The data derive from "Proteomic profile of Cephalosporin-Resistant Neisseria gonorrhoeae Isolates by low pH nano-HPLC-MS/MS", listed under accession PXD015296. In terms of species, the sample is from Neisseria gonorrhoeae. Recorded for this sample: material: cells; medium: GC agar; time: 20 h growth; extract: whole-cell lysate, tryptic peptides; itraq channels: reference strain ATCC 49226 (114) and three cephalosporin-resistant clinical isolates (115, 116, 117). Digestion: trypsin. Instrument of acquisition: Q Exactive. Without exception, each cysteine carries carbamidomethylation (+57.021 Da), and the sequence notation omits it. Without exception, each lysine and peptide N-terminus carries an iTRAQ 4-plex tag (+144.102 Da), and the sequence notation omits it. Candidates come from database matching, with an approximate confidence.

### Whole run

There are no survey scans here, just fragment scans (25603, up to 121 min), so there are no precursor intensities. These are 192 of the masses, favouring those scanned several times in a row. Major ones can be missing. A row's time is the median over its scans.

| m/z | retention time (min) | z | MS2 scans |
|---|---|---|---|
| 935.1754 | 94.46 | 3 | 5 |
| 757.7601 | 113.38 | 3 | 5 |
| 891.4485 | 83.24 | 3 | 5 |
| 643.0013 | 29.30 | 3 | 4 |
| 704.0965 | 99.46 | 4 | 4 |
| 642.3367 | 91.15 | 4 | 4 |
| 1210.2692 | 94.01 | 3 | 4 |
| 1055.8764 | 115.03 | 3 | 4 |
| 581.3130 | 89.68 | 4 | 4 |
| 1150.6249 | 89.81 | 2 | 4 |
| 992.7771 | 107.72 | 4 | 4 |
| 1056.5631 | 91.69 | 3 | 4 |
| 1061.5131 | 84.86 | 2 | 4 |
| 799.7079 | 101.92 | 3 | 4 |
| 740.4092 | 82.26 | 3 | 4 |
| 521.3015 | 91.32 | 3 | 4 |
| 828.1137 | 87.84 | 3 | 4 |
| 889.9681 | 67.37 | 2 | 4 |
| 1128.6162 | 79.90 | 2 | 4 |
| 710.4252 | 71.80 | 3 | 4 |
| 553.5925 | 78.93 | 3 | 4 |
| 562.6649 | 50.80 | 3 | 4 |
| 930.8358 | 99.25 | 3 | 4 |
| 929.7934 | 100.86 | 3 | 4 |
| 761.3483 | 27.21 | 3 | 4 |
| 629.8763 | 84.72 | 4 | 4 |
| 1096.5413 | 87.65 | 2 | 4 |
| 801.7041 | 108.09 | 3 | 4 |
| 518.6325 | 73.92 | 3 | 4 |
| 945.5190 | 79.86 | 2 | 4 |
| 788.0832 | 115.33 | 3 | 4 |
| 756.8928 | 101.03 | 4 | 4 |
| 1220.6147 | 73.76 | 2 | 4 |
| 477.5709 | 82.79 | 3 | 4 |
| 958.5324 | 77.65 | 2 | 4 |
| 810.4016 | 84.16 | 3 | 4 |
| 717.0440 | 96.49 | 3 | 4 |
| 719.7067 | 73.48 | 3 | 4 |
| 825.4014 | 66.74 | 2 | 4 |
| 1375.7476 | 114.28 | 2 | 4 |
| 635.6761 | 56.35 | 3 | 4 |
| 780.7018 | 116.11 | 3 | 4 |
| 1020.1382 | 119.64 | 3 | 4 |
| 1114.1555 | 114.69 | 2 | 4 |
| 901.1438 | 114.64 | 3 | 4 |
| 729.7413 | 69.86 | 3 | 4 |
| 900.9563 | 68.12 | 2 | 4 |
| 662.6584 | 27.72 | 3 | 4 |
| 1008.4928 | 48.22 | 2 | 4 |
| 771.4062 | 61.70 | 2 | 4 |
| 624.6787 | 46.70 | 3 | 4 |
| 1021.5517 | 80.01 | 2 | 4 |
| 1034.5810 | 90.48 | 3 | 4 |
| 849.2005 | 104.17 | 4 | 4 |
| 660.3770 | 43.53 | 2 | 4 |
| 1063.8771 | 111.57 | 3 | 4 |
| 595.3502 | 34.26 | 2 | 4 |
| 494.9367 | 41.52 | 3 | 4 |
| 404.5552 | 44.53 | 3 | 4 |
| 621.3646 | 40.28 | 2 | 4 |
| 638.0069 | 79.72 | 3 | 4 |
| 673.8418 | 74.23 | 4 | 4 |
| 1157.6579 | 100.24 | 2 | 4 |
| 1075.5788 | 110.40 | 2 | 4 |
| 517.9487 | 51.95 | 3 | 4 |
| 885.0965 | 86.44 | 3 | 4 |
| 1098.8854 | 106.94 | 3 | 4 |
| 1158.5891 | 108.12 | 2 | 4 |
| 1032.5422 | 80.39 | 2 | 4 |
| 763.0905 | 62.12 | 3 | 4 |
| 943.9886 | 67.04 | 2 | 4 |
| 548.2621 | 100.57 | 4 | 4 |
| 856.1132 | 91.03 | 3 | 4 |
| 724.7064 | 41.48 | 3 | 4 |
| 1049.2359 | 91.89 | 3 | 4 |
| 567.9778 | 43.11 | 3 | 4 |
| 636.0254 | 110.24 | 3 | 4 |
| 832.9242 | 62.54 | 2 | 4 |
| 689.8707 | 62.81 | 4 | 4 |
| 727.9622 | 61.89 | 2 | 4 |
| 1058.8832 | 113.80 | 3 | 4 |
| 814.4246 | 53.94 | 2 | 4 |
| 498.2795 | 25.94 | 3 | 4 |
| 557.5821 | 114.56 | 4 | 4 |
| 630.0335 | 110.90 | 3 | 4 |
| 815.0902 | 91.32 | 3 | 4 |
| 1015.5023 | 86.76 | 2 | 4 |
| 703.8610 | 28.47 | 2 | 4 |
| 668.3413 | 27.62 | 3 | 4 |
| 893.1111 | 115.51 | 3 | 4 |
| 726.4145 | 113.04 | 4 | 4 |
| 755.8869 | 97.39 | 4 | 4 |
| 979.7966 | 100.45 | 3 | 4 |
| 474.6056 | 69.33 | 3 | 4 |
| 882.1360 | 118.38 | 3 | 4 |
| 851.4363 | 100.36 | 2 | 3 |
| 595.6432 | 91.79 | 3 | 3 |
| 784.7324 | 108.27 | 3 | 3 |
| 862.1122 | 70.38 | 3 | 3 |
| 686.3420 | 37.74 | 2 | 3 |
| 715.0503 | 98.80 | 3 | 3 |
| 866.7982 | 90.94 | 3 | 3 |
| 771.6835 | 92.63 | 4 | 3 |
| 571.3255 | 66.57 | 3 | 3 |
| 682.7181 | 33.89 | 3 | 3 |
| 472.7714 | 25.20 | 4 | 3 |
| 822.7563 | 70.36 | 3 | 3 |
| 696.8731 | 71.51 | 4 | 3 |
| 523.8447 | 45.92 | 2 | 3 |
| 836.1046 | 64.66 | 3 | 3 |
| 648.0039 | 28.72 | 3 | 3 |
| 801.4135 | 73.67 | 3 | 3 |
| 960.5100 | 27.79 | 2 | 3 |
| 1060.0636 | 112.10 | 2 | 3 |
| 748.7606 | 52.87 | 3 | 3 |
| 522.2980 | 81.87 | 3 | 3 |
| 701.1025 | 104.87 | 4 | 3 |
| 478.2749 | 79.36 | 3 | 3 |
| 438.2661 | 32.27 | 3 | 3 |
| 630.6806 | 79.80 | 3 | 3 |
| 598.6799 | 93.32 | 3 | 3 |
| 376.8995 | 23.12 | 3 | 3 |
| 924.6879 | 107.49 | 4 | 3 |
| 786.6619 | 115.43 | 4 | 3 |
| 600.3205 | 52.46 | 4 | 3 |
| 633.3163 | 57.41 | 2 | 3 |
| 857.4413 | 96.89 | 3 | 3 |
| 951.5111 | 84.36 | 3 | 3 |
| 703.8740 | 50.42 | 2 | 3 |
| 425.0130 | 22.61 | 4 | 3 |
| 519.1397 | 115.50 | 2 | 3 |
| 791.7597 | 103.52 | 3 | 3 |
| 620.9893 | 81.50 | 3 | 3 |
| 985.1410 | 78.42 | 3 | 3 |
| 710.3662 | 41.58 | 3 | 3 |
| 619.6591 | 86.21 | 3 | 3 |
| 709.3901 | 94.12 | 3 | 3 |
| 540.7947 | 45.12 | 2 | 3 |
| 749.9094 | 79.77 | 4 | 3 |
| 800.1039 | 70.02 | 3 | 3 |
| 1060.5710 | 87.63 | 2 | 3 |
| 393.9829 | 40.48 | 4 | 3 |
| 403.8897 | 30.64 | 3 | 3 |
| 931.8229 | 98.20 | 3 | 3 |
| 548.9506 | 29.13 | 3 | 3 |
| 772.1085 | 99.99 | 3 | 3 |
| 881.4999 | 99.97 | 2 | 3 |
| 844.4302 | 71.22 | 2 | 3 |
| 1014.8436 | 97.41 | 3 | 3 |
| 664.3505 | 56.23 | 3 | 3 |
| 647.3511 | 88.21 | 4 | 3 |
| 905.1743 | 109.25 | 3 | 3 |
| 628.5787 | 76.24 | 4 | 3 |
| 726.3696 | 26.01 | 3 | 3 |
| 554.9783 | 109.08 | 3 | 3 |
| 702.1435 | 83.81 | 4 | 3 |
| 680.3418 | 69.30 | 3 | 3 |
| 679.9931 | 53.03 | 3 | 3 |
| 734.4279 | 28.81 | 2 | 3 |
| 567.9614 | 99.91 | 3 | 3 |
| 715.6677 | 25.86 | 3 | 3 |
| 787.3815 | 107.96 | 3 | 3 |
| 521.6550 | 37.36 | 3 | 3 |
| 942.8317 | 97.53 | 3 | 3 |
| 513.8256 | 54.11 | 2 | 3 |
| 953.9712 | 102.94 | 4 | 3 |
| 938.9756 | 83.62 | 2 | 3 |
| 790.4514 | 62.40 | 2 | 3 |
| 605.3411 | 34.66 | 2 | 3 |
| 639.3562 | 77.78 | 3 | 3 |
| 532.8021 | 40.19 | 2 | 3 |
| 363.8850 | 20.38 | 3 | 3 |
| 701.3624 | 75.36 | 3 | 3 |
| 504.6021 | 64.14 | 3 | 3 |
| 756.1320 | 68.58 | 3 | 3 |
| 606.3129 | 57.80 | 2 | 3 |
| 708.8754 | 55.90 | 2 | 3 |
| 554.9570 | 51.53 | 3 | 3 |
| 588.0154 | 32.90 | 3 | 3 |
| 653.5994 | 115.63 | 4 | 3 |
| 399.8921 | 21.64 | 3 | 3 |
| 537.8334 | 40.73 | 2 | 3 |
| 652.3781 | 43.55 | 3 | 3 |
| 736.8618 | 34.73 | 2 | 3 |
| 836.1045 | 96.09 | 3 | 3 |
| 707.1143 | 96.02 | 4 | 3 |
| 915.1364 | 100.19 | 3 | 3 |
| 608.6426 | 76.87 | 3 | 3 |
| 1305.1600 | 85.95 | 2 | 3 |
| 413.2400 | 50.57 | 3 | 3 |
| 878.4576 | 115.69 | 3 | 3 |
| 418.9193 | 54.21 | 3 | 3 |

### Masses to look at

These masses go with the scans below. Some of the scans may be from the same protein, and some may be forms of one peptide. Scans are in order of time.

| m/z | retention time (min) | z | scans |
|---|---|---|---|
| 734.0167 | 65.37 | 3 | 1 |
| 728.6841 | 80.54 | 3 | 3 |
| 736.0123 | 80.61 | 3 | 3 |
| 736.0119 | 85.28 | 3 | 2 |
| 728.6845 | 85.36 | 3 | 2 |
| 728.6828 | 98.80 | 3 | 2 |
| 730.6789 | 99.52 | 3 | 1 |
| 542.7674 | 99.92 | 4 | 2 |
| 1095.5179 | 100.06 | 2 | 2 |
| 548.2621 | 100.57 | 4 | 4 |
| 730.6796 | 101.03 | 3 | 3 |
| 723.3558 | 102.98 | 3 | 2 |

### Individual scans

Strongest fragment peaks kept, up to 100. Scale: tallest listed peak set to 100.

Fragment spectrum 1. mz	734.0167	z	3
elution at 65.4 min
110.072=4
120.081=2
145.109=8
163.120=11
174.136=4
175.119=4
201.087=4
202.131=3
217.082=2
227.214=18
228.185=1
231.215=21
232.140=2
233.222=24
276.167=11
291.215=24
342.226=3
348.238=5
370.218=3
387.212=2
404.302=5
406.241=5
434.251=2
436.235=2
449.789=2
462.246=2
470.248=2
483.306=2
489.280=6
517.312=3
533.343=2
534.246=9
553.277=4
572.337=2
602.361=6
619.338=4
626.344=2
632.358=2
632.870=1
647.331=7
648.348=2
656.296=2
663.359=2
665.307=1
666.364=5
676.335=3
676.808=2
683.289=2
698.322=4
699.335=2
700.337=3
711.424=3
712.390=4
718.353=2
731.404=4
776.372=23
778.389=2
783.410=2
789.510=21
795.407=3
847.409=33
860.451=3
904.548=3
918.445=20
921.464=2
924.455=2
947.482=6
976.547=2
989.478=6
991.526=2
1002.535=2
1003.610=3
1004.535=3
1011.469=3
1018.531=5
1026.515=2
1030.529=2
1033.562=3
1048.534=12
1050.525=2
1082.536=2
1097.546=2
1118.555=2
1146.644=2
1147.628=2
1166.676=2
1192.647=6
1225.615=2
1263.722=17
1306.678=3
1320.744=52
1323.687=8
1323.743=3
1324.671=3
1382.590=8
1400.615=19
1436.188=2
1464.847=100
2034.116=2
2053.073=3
ID: QNM(ox)IEAAAEASEELM(ox)DK (0.99)
Ions assigned: 291.215 y1, 406.241 y2, 553.277 y3, 666.364 y4, 795.407 y5, 924.455 y6, 1011.469 y7, 387.212 b2, 534.246 b3, 647.331 b4, 776.372 b5, 847.409 b6, 918.445 b7, 989.478 b8, 489.280 y3-CH4SO, 602.361 y4-CH4SO, 648.348 y4-H2O, 731.404 y5-CH4SO, 778.389 y5-NH3, 860.451 y6-CH4SO, 947.482 y7-CH4SO, 470.248 b3-CH4SO, 783.410 b6-CH4SO, 619.338 a4, 145.109 intact tag

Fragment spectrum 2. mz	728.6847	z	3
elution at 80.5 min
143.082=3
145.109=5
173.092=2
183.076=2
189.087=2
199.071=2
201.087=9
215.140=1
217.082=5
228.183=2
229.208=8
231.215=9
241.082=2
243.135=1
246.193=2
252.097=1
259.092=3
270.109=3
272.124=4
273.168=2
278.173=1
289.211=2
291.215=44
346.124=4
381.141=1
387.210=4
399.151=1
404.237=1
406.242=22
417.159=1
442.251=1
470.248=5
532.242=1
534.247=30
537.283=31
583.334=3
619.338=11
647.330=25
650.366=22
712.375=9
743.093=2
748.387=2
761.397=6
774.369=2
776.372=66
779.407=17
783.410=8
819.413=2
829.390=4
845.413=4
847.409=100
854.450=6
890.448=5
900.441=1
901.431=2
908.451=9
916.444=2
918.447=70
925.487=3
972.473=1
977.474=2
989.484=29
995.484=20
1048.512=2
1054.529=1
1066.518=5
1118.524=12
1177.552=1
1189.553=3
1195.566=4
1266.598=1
Relative to scan 1, the neutral mass is about 16.00 Da lighter. The peaks in common include scan 1's b3, b4, b5, b6, b7, b8, y1 and y2. Shifted by that mass: that scan's y3 to 537.283, y4 to 650.366, y5 to 779.407, y6 to 908.451, y7 to 995.484.
ID: QNM(ox)IEAAAEASEELMDK (0.99)
Ions assigned: 291.215 y1, 406.242 y2, 537.283 y3, 650.366 y4, 779.407 y5, 908.451 y6, 995.484 y7, 1066.518 y8, 1195.566 y9, 1266.598 y10, 273.168 b1, 387.210 b2, 534.247 b3, 647.330 b4, 776.372 b5, 847.409 b6, 918.447 b7, 989.484 b8, 1118.524 b9, 1189.553 b10, 761.397 y5-H2O, 890.448 y6-H2O, 977.474 y7-H2O, 1048.512 y8-H2O, 1177.552 y9-H2O, 470.248 b3-CH4SO, 583.334 b4-CH4SO, 712.375 b5-CH4SO, 783.410 b6-CH4SO, 854.450 b7-CH4SO, 900.441 b7-H2O, 925.487 b8-CH4SO, 1054.529 b9-CH4SO, 619.338 a4, 819.413 a6, 143.082 int. AA, 173.092 int. EA-CO, 183.076 int. EA-H2O, 189.087 int. SE-CO, 199.071 int. SE-H2O, 201.087 int. EA, 215.140 int. IE-CO, 217.082 int. SE, 241.082 int. EE-H2O, 243.135 int. IE, 259.092 int. EE, 272.124 int. EAA, 346.124 int. SEE, 417.159 int. EASE, 145.109 intact tag

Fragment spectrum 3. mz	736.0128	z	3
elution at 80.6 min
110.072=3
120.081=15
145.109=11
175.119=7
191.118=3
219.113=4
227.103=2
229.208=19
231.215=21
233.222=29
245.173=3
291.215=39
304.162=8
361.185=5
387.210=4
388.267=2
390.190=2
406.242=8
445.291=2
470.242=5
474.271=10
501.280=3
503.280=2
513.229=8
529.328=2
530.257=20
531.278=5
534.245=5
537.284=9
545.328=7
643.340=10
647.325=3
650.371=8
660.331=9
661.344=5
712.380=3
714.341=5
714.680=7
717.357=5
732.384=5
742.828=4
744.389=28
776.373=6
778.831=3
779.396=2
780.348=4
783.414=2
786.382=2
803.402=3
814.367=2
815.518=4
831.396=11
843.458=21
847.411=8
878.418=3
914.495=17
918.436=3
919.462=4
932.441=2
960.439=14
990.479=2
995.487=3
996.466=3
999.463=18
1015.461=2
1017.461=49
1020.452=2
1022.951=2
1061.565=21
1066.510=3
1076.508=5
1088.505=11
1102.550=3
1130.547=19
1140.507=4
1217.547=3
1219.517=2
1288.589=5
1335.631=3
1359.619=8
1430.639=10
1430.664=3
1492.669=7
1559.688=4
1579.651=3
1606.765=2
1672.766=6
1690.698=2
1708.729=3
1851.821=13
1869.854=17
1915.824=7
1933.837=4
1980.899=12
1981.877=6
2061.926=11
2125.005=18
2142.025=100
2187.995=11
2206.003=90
Compared with scan 1, the neutral mass is about 5.99 Da heavier. Shared peaks include scan 1's b2, b3, b4, b5, b6, b7, y1 and y2.
ID: QNM(ox)IEAAAEASEELMDK + a sodium ion in place of a proton (+21.982 Da) (site open) (0.90)
Ions assigned: 291.215 y1, 406.242 y2, 537.284 y3, 650.371 y4, 779.396 y5, 995.487 y7, 1066.510 y8, 1217.547 y9, 1288.589 y10, 1359.619 y11, 1430.664 y12, 1559.688 y13, 780.348 y13^2, 1672.766 y14, 1933.837 y16, 387.210 b2, 534.245 b3, 647.325 b4, 776.373 b5, 847.411 b6, 918.436 b7, 1140.507 b9, 1915.824 b16, 1869.854 y16-CH4SO, 783.414 b6-CH4SO, 1076.508 b9-CH4SO, 1492.669 b13-CH4SO, 1851.821 b16-CH4SO, 245.173 a1, 714.680 p-CH4SO^3, 145.109 intact tag

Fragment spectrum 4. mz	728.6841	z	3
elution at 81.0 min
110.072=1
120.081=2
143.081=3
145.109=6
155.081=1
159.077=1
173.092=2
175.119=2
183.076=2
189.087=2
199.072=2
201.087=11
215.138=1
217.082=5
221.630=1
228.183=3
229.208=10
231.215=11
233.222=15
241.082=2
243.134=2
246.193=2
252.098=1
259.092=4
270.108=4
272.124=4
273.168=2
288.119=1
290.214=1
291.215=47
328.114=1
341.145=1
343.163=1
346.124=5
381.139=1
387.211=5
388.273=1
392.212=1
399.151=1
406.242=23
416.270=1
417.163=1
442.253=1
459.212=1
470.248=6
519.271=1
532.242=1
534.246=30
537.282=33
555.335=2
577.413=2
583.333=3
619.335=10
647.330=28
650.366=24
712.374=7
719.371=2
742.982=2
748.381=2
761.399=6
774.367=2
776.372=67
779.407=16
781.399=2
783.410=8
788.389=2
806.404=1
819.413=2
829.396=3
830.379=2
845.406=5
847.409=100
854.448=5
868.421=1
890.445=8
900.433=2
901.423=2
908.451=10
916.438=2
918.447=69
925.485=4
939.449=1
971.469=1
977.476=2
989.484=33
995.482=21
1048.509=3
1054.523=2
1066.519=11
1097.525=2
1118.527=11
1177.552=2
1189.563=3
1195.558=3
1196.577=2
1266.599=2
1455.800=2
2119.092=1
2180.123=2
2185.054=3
Same precursor as scan 2. Recurring here: scan 2's y3, y4, y5, y6, y7, y8, y9 and y10.
ID: QNM(ox)IEAAAEASEELMDK (0.99)
Ions assigned: 291.215 y1, 406.242 y2, 537.282 y3, 650.366 y4, 779.407 y5, 908.451 y6, 995.482 y7, 1066.519 y8, 1195.558 y9, 1266.599 y10, 273.168 b1, 387.211 b2, 534.246 b3, 647.330 b4, 776.372 b5, 847.409 b6, 918.447 b7, 989.484 b8, 1118.527 b9, 1189.563 b10, 519.271 y3-H2O, 761.399 y5-H2O, 890.445 y6-H2O, 977.476 y7-H2O, 1048.509 y8-H2O, 1177.552 y9-H2O, 470.248 b3-CH4SO, 583.333 b4-CH4SO, 712.374 b5-CH4SO, 783.410 b6-CH4SO, 829.396 b6-H2O, 830.379 b6-NH3, 854.448 b7-CH4SO, 900.433 b7-H2O, 901.423 b7-NH3, 925.485 b8-CH4SO, 971.469 b8-H2O, 1054.523 b9-CH4SO, 619.335 a4, 748.381 a5, 819.413 a6, 143.081 int. AA, 159.077 int. AS, 173.092 int. EA-CO, 183.076 int. EA-H2O, 189.087 int. SE-CO, 199.072 int. SE-H2O, 201.087 int. EA, 215.138 int. IE-CO, 217.082 int. SE, 241.082 int. EE-H2O, 243.134 int. IE, 259.092 int. EE, 270.108 int. EAS-H2O, 272.124 int. EAA, 288.119 int. EAS, 328.114 int. SEE-H2O, 343.163 int. EAAA, 346.124 int. SEE, 417.163 int. EASE, 459.212 int. SEEL, 145.109 intact tag

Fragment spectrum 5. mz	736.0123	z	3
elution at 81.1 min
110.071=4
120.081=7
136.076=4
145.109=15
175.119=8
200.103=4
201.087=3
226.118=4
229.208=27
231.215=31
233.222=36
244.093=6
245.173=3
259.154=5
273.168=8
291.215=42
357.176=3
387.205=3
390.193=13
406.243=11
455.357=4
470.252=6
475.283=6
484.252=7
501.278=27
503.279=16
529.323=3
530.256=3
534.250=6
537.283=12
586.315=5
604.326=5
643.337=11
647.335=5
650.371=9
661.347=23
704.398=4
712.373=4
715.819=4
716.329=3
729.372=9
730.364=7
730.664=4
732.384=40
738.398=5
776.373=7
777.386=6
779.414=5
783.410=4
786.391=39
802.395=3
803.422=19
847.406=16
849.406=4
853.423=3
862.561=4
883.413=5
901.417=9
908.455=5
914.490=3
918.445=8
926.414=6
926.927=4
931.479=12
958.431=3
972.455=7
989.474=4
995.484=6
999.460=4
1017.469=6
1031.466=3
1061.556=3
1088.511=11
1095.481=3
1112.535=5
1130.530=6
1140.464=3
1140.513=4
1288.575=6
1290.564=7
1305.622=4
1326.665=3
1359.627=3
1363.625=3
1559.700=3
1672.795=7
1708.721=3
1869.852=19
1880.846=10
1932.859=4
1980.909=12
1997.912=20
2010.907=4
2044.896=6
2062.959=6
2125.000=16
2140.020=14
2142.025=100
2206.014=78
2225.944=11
Same precursor as scan 3. The peaks in common include scan 3's y3, y4, y5, y7, y10, y11, y13 and y14.
ID: QNM(ox)IEAAAEASEELMDK and a sodium ion in place of a proton (+21.982 Da), position not fixed by the fragments (0.90)
Ions assigned: 291.215 y1, 406.243 y2, 537.283 y3, 650.371 y4, 779.414 y5, 908.455 y6, 995.484 y7, 1288.575 y10, 1359.627 y11, 715.819 y12^2, 1559.700 y13, 1672.795 y14, 273.168 b1, 387.205 b2, 534.250 b3, 647.335 b4, 776.373 b5, 847.406 b6, 918.445 b7, 989.474 b8, 1140.513 b9, 958.431 y16-H2O^2, 712.373 b5-CH4SO, 783.410 b6-CH4SO, 901.417 b7-NH3, 972.455 b8-NH3, 1363.625 b12-CH4SO, 245.173 a1, 2206.014 p, 145.109 intact tag

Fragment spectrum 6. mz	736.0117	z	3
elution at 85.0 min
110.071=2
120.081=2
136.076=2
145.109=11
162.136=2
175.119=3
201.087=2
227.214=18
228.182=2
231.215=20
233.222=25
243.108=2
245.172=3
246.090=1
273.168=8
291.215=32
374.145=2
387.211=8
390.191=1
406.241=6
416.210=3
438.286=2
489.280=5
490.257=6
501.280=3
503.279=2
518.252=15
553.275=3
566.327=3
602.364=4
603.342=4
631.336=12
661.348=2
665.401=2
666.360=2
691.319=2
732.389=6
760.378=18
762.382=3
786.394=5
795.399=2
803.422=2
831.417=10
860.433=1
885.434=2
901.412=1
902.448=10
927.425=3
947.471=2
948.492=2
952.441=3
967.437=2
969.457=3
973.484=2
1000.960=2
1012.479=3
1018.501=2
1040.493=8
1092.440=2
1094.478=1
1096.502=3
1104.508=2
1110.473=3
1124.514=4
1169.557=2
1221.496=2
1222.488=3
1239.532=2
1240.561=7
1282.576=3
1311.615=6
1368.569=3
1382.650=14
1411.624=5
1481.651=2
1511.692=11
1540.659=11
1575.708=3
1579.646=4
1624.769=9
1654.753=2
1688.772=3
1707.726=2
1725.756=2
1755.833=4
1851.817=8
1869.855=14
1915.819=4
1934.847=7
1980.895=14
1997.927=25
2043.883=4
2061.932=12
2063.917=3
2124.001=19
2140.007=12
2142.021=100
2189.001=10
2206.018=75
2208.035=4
The same precursor as scan 5, but 4 min later. A modification may sit on another residue here, which would move the fragments between the two sites. Shared peaks include scan 5's b1, b2, y1 and y2.
ID: QNMIEAAAEASEELM(ox)DK + a sodium ion in place of a proton (+21.982 Da) (site open) (0.90)
Ions assigned: 291.215 y1, 406.241 y2, 553.275 y3, 666.360 y4, 795.399 y5, 1575.708 y13, 1688.772 y14, 967.437 y16^2, 273.168 b1, 387.211 b2, 518.252 b3, 631.336 b4, 760.378 b5, 831.417 b6, 902.448 b7, 973.484 b8, 1124.514 b9, 1282.576 b11, 1411.624 b12, 1540.659 b13, 1915.819 b16, 489.280 y3-CH4SO, 602.364 y4-CH4SO, 1311.615 y11-CH4SO, 1382.650 y12-CH4SO, 1511.692 y13-CH4SO, 1624.769 y14-CH4SO, 901.412 y15-H2O^2, 1869.855 y16-CH4SO, 885.434 b7-NH3, 1851.817 b16-CH4SO, 245.172 a1, 490.257 a3, 603.342 a4, 803.422 a6, 2206.018 p, 145.109 intact tag

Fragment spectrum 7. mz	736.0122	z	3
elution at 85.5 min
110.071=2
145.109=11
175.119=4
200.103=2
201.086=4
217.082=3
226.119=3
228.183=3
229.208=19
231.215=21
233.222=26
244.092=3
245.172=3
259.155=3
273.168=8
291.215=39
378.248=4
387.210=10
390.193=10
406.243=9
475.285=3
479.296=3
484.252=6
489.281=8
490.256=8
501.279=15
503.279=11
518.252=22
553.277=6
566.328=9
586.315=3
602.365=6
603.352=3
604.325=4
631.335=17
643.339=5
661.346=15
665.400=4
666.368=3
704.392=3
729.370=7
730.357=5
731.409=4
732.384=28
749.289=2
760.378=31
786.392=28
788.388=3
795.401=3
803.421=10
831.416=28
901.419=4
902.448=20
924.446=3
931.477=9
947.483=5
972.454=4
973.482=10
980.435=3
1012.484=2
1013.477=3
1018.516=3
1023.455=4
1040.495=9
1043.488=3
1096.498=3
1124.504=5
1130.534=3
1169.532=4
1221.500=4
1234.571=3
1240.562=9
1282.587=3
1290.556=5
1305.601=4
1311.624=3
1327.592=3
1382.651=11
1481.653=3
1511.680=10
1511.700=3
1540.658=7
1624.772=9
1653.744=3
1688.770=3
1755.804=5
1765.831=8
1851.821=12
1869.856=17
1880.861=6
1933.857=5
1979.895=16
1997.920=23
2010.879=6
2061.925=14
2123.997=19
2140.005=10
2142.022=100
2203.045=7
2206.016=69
Same precursor as scan 5, but 4 min later. A modification may sit on another residue here, which would move the fragments between the two sites. Shared peaks include that scan's b1, b2, y1 and y2.
ID: QNMIEAAAEASEELM(ox)DK with a sodium ion in place of a proton (+21.982 Da) (unlocalised) (0.90)
Ions assigned: 291.215 y1, 406.243 y2, 553.277 y3, 666.368 y4, 795.401 y5, 924.446 y6, 1688.770 y14, 1933.857 y16, 273.168 b1, 387.210 b2, 518.252 b3, 631.335 b4, 760.378 b5, 831.416 b6, 902.448 b7, 973.482 b8, 1124.504 b9, 1282.587 b11, 1540.658 b13, 1653.744 b14, 489.281 y3-CH4SO, 602.365 y4-CH4SO, 731.409 y5-CH4SO, 947.483 y7-CH4SO, 1018.516 y8-CH4SO, 1311.624 y11-CH4SO, 1382.651 y12-CH4SO, 1511.700 y13-CH4SO, 1624.772 y14-CH4SO, 901.419 y15-H2O^2, 1869.856 y16-CH4SO, 1851.821 b16-CH4SO, 245.172 a1, 490.256 a3, 732.384 a5, 803.421 a6, 2206.016 p, 145.109 intact tag

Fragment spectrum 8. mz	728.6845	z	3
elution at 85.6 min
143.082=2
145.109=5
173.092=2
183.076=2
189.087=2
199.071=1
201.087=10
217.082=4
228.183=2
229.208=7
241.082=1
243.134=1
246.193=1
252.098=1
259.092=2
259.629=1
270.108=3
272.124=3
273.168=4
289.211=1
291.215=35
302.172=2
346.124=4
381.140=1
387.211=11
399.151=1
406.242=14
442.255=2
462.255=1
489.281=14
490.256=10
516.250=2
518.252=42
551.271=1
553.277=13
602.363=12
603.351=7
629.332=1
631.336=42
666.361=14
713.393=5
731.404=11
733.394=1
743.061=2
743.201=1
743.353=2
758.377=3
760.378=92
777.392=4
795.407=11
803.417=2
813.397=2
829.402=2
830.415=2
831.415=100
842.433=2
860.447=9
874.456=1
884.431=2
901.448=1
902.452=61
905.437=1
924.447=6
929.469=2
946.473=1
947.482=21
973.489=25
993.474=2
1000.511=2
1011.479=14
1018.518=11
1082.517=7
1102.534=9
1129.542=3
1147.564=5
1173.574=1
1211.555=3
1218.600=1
The same precursor as scan 2, but 5 min later. A modification may sit on another residue here, which would move the fragments between the two sites. Shared peaks include scan 2's b1, b2, y1 and y2.
ID: QNMIEAAAEASEELM(ox)DK (0.99)
Ions assigned: 291.215 y1, 406.242 y2, 553.277 y3, 666.361 y4, 795.407 y5, 924.447 y6, 1011.479 y7, 1082.517 y8, 1211.555 y9, 273.168 b1, 387.211 b2, 518.252 b3, 631.336 b4, 760.378 b5, 831.415 b6, 902.452 b7, 973.489 b8, 1102.534 b9, 1173.574 b10, 489.281 y3-CH4SO, 602.363 y4-CH4SO, 731.404 y5-CH4SO, 777.392 y5-H2O, 860.447 y6-CH4SO, 947.482 y7-CH4SO, 993.474 y7-H2O, 1018.518 y8-CH4SO, 1147.564 y9-CH4SO, 1218.600 y10-CH4SO, 743.353 b5-NH3, 813.397 b6-H2O, 490.256 a3, 803.417 a6, 874.456 a7, 143.082 int. AA, 173.092 int. EA-CO, 183.076 int. EA-H2O, 189.087 int. SE-CO, 199.071 int. SE-H2O, 201.087 int. EA, 217.082 int. SE, 241.082 int. EE-H2O, 243.134 int. IE, 259.092 int. EE, 272.124 int. EAA, 346.124 int. SEE, 145.109 intact tag

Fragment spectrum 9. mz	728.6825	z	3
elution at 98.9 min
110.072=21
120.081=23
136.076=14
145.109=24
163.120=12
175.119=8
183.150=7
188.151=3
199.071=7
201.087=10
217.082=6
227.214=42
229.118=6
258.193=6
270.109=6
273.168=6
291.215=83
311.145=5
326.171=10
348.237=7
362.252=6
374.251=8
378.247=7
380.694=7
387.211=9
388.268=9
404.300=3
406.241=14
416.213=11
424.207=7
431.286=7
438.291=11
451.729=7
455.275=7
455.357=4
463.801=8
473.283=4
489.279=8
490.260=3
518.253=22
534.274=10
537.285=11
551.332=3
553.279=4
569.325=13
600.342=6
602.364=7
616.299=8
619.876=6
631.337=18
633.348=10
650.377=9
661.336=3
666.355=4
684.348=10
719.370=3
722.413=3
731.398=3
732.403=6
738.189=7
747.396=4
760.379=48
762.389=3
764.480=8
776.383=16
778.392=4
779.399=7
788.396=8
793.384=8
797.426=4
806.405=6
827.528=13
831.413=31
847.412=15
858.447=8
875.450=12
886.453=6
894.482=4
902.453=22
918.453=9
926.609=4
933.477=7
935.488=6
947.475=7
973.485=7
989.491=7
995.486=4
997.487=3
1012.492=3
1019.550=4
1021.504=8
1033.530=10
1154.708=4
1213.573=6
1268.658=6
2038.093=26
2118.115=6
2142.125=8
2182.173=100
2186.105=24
Same precursor as scan 4, but 18 min later. A modification may sit on another residue here, which would move the fragments between the two sites. The peaks in common include scan 4's b1, b2, y1 and y2.
ID: QNMIEAAAEASEELM(ox)DK (0.99)
Ions assigned: 291.215 y1, 406.241 y2, 553.279 y3, 666.355 y4, 273.168 b1, 387.211 b2, 518.253 b3, 631.337 b4, 760.379 b5, 831.413 b6, 902.453 b7, 973.485 b8, 489.279 y3-CH4SO, 602.364 y4-CH4SO, 947.475 y7-CH4SO, 490.260 a3, 145.109 intact tag

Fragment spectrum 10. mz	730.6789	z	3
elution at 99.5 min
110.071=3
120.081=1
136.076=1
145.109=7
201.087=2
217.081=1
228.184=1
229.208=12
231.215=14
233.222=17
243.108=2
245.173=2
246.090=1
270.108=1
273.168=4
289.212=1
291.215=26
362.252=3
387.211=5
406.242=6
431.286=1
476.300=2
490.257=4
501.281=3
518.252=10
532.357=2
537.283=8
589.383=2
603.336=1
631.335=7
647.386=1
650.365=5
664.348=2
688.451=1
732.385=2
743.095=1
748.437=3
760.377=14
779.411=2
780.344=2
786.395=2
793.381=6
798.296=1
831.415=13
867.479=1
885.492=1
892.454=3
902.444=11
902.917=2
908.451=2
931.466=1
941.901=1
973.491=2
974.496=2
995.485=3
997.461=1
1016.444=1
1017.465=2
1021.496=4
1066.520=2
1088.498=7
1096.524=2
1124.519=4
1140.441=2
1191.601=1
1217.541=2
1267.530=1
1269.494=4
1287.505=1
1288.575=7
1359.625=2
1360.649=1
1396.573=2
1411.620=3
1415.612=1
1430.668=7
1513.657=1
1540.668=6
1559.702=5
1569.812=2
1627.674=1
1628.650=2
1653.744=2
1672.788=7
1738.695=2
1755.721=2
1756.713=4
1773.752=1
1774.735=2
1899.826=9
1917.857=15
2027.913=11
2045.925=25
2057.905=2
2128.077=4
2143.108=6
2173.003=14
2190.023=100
Compared with scan 6, the neutral mass is about 16.00 Da lighter. The peaks in common include that scan's b6, b7, b8, b9, b12, b13, y1 and y2. Moved by the same mass: that scan's b16 to 1899.826, y3 to 537.283, y4 to 650.365, y5 to 779.411, y13 to 1559.702.
ID: QNMIEAAAEASEELMDK with a sodium ion in place of a proton (+21.982 Da); the site is not settled (0.90)
Ions assigned: 291.215 y1, 406.242 y2, 537.283 y3, 650.365 y4, 779.411 y5, 908.451 y6, 995.485 y7, 1066.520 y8, 1217.541 y9, 1288.575 y10, 1359.625 y11, 1430.668 y12, 1559.702 y13, 780.344 y13^2, 1672.788 y14, 1917.857 y16, 273.168 b1, 387.211 b2, 518.252 b3, 631.335 b4, 760.377 b5, 831.415 b6, 902.444 b7, 973.491 b8, 1124.519 b9, 1411.620 b12, 1540.668 b13, 1653.744 b14, 1899.826 b16, 245.173 a1, 490.257 a3, 603.336 a4, 732.385 a5, 1096.524 a9, 2190.023 p, 145.109 intact tag, 974.496 b8 13C

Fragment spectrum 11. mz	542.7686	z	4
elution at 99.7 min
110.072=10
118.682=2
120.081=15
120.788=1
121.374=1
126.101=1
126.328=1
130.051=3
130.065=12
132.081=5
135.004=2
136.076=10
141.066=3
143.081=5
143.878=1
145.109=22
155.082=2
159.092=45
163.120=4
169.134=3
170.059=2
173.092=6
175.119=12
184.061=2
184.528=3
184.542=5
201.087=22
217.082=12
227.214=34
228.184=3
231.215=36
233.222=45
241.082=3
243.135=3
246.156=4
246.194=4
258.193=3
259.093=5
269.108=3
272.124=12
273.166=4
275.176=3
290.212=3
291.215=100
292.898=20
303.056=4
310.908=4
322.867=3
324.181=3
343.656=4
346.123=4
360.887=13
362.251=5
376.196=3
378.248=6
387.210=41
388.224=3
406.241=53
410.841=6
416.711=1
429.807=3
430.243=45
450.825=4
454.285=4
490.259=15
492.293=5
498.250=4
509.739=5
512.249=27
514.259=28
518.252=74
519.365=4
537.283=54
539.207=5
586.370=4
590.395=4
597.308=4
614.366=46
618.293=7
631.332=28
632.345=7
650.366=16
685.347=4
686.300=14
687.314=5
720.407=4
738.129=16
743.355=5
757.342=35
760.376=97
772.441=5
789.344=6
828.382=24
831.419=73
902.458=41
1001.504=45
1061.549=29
Compared with scan 9, the neutral mass is about 15.98 Da lighter. Recurring here: scan 9's b2, b3, b4, b5, b6, b7, y1 and y2. Moved by the same mass: scan 9's y4 to 650.366.
ID: QNMIEAAAEASEELMDK (0.99)
Ions assigned: 291.215 y1, 406.241 y2, 537.283 y3, 650.366 y4, 498.250 y7^2, 273.166 b1, 387.210 b2, 518.252 b3, 631.332 b4, 760.376 b5, 831.419 b6, 902.458 b7, 743.355 b5-NH3, 490.259 a3, 143.081 int. AA, 173.092 int. EA-CO, 201.087 int. EA, 217.082 int. SE, 241.082 int. EE-H2O, 243.135 int. IE, 259.093 int. EE, 272.124 int. EAA, 346.123 int. SEE, 145.109 intact tag
Further peaks fit a co-eluting peptide: IGDLAWAAGDMHAR/3 at m/z 543.28, with 175.119 y1, 246.156 y2, 430.243 b3, 514.259 y4, 614.366 b5, 686.300 y6, 757.342 y7, 828.382 y8

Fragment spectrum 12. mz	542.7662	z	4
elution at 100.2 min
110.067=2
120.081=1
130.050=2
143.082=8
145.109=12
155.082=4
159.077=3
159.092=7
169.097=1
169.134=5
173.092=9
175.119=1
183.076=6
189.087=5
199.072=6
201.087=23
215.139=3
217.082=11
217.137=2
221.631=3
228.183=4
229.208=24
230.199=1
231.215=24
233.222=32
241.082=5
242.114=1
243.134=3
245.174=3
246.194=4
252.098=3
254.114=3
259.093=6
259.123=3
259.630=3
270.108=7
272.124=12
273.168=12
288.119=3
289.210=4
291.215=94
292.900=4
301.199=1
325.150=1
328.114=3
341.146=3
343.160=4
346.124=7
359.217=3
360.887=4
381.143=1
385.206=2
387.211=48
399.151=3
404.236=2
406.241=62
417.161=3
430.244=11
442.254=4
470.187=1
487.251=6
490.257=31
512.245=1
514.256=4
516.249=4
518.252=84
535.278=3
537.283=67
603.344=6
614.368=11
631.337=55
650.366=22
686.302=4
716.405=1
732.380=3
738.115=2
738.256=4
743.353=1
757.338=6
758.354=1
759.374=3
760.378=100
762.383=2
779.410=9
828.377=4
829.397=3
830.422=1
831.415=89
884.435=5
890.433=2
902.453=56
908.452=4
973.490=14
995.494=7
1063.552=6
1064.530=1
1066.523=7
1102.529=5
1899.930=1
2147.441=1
Same precursor as scan 11. The peaks in common include that scan's b4, b5, b6, b7, y1, y2, y3 and y4.
ID: QNMIEAAAEASEELMDK (0.99)
Ions assigned: 291.215 y1, 406.241 y2, 537.283 y3, 650.366 y4, 779.410 y5, 908.452 y6, 1066.523 y8, 273.168 b1, 387.211 b2, 518.252 b3, 631.337 b4, 760.378 b5, 831.415 b6, 902.453 b7, 973.490 b8, 1102.529 b9, 762.383 y5-NH3, 890.433 y6-H2O, 743.353 b5-NH3, 884.435 b7-H2O, 245.174 a1, 359.217 a2, 490.257 a3, 603.344 a4, 732.380 a5, 143.082 int. AA, 159.077 int. AS, 173.092 int. EA-CO, 183.076 int. EA-H2O, 189.087 int. SE-CO, 199.072 int. SE-H2O, 201.087 int. EA, 215.139 int. IE-CO, 217.082 int. SE, 241.082 int. EE-H2O, 243.134 int. IE, 254.114 int. EAA-H2O, 259.093 int. EE, 270.108 int. EAS-H2O, 272.124 int. EAA, 288.119 int. EAS, 328.114 int. SEE-H2O, 343.160 int. EAAA, 346.124 int. SEE, 385.206 int. IEAA, 417.161 int. EASE, 145.109 intact tag

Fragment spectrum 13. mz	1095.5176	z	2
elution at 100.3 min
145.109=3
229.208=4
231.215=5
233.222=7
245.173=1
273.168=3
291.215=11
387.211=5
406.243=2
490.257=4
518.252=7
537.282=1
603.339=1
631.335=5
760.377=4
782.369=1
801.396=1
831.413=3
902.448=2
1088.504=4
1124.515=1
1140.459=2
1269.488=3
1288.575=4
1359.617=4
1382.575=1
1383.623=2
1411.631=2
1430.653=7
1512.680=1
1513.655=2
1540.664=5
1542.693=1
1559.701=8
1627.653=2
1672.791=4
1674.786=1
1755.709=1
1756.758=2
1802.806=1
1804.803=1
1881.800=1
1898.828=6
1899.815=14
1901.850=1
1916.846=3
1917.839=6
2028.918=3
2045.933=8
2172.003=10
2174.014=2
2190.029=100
The same neutral mass as scan 10, in a different charge state. A modification may sit on another residue here, which would move the fragments between the two sites. Recurring here: that scan's y1, y2, y3, y10, y11, y12, y13 and y14.
ID: QNMIEAAAEASEELMDK + a sodium ion in place of a proton (+21.982 Da) (site open) (0.90)
Ions assigned: 291.215 y1, 406.243 y2, 537.282 y3, 1088.504 y8, 1288.575 y10, 1359.617 y11, 1430.653 y12, 1559.701 y13, 1672.791 y14, 273.168 b1, 387.211 b2, 518.252 b3, 631.335 b4, 760.377 b5, 831.413 b6, 902.448 b7, 1411.631 b12, 1540.664 b13, 1899.815 b16, 1881.800 b16-H2O, 245.173 a1, 490.257 a3, 603.339 a4, 1383.623 a12, 1512.680 a13, 2190.029 p, 145.109 intact tag

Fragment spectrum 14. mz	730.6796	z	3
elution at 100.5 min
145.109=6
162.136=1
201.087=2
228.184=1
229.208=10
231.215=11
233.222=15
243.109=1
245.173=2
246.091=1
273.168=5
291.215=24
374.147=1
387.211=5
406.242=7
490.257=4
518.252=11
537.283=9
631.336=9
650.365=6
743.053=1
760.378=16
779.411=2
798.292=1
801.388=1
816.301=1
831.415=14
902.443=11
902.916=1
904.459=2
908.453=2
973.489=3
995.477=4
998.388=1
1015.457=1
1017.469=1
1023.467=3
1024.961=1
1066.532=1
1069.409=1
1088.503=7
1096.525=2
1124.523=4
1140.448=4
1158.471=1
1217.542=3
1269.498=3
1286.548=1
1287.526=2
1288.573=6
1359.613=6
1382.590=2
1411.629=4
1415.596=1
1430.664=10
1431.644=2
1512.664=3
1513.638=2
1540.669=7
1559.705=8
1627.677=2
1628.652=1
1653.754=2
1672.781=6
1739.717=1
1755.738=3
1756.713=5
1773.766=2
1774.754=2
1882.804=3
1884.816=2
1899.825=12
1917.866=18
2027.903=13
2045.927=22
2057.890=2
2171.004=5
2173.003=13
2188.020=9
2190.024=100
Same precursor as scan 10. Recurring here: that scan's y7, y9, y10, y11, y12, y13, y14 and y16.
ID: QNMIEAAAEASEELMDK with a sodium ion in place of a proton (+21.982 Da); the site is not settled (0.90)
Ions assigned: 291.215 y1, 406.242 y2, 537.283 y3, 650.365 y4, 779.411 y5, 908.453 y6, 995.477 y7, 1217.542 y9, 1288.573 y10, 1359.613 y11, 1430.664 y12, 1559.705 y13, 1672.781 y14, 1917.866 y16, 273.168 b1, 387.211 b2, 518.252 b3, 631.336 b4, 760.378 b5, 831.415 b6, 973.489 b8, 1124.523 b9, 1411.629 b12, 1540.669 b13, 1653.754 b14, 1899.825 b16, 1882.804 b16-NH3, 245.173 a1, 490.257 a3, 1096.525 a9, 1512.664 a13, 2190.024 p, 201.087 int. EA, 246.091 int. NM, 145.109 intact tag

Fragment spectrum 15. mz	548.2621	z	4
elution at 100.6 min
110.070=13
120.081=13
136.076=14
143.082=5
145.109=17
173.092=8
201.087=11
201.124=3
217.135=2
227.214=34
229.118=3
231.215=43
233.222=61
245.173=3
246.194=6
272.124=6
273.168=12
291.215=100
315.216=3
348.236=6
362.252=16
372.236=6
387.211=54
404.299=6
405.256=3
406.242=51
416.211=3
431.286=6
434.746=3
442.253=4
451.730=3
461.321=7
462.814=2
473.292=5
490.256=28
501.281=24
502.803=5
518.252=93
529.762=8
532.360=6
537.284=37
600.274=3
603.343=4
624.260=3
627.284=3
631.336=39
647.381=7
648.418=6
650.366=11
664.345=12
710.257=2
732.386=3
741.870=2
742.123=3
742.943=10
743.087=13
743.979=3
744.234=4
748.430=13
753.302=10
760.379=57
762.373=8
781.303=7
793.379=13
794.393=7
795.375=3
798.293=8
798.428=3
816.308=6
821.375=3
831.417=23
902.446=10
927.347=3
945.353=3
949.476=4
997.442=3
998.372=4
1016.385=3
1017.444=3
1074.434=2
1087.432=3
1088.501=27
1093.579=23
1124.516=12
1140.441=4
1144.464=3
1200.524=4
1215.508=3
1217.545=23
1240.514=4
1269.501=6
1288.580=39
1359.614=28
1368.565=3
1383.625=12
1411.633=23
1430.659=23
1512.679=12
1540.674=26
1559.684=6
The same neutral mass as scan 13, in a different charge state and at about the same time. A modification may sit on another residue here, which would move the fragments between the two sites. Recurring here: that scan's b12, b13, y1, y2, y3, y10, y11 and y12.
ID: QNMIEAAAEASEELMDK plus a sodium ion in place of a proton (+21.982 Da), site not determined (0.90)
Ions assigned: 291.215 y1, 406.242 y2, 537.284 y3, 650.366 y4, 1217.545 y9, 1288.580 y10, 1359.614 y11, 1430.659 y12, 273.168 b1, 387.211 b2, 518.252 b3, 631.336 b4, 760.379 b5, 831.417 b6, 902.446 b7, 1124.516 b9, 1411.633 b12, 1540.674 b13, 1200.524 y9-NH3, 600.274 y9-H2O^2, 245.173 a1, 490.256 a3, 603.343 a4, 732.386 a5, 1383.625 a12, 1512.679 a13, 143.082 int. AA, 173.092 int. EA-CO, 201.087 int. EA, 272.124 int. EAA, 145.109 intact tag

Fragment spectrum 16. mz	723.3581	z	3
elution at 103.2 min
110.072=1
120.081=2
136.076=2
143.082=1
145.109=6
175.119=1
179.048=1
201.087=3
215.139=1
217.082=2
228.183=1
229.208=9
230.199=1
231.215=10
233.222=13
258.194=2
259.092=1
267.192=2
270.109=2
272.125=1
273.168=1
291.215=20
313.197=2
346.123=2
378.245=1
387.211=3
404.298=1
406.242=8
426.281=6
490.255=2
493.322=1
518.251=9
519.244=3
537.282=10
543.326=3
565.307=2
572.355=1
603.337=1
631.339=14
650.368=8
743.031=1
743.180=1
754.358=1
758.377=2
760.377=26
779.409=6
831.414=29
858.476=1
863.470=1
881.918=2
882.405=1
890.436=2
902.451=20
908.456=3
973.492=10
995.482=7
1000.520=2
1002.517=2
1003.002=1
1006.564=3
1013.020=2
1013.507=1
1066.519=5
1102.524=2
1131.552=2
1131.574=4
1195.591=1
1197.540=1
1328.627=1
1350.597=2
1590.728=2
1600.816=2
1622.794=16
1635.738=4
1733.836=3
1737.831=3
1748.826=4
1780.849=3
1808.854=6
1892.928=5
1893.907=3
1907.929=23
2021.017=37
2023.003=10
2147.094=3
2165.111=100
The same neutral mass as scan 11, at another charge, but 4 min later. Recurring here: that scan's b4, b5, b6, b7, y1, y2, y3 and y4.
ID: QNMIEAAAEASEELMDK (0.90)
Ions assigned: 291.215 y1, 406.242 y2, 537.282 y3, 650.368 y4, 779.409 y5, 908.456 y6, 995.482 y7, 1066.519 y8, 273.168 b1, 387.211 b2, 518.251 b3, 631.339 b4, 760.377 b5, 831.414 b6, 902.451 b7, 973.492 b8, 1102.524 b9, 890.436 y6-H2O, 490.255 a3, 603.337 a4, 272.125 int. EAA, 346.123 int. SEE, 145.109 intact tag

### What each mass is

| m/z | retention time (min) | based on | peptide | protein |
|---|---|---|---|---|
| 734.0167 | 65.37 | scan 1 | QNM(ox)IEAAAEASEELM(ox)DK | fusA |
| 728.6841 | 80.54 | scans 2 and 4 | QNM(ox)IEAAAEASEELMDK | fusA |
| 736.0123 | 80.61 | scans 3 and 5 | QNM(ox)IEAAAEASEELMDK with a sodium ion in place of a proton (+21.982 Da); the site is not settled | fusA |
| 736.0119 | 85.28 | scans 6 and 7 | QNMIEAAAEASEELM(ox)DK with a sodium ion in place of a proton (+21.982 Da) (unlocalised) | fusA |
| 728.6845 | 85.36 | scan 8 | QNMIEAAAEASEELM(ox)DK | fusA |
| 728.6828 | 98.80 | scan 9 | QNMIEAAAEASEELM(ox)DK | fusA |
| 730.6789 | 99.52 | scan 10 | QNMIEAAAEASEELMDK + a sodium ion in place of a proton (+21.982 Da) (site open) | fusA |
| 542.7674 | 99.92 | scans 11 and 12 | QNMIEAAAEASEELMDK | fusA |
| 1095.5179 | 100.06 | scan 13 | QNMIEAAAEASEELMDK plus a sodium ion in place of a proton (+21.982 Da), site not determined | fusA |
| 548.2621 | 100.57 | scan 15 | QNMIEAAAEASEELMDK + a sodium ion in place of a proton (+21.982 Da) (site open) | fusA |
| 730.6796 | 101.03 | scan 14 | QNMIEAAAEASEELMDK and a sodium ion in place of a proton (+21.982 Da), position not fixed by the fragments | fusA |
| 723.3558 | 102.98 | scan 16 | QNMIEAAAEASEELMDK | fusA |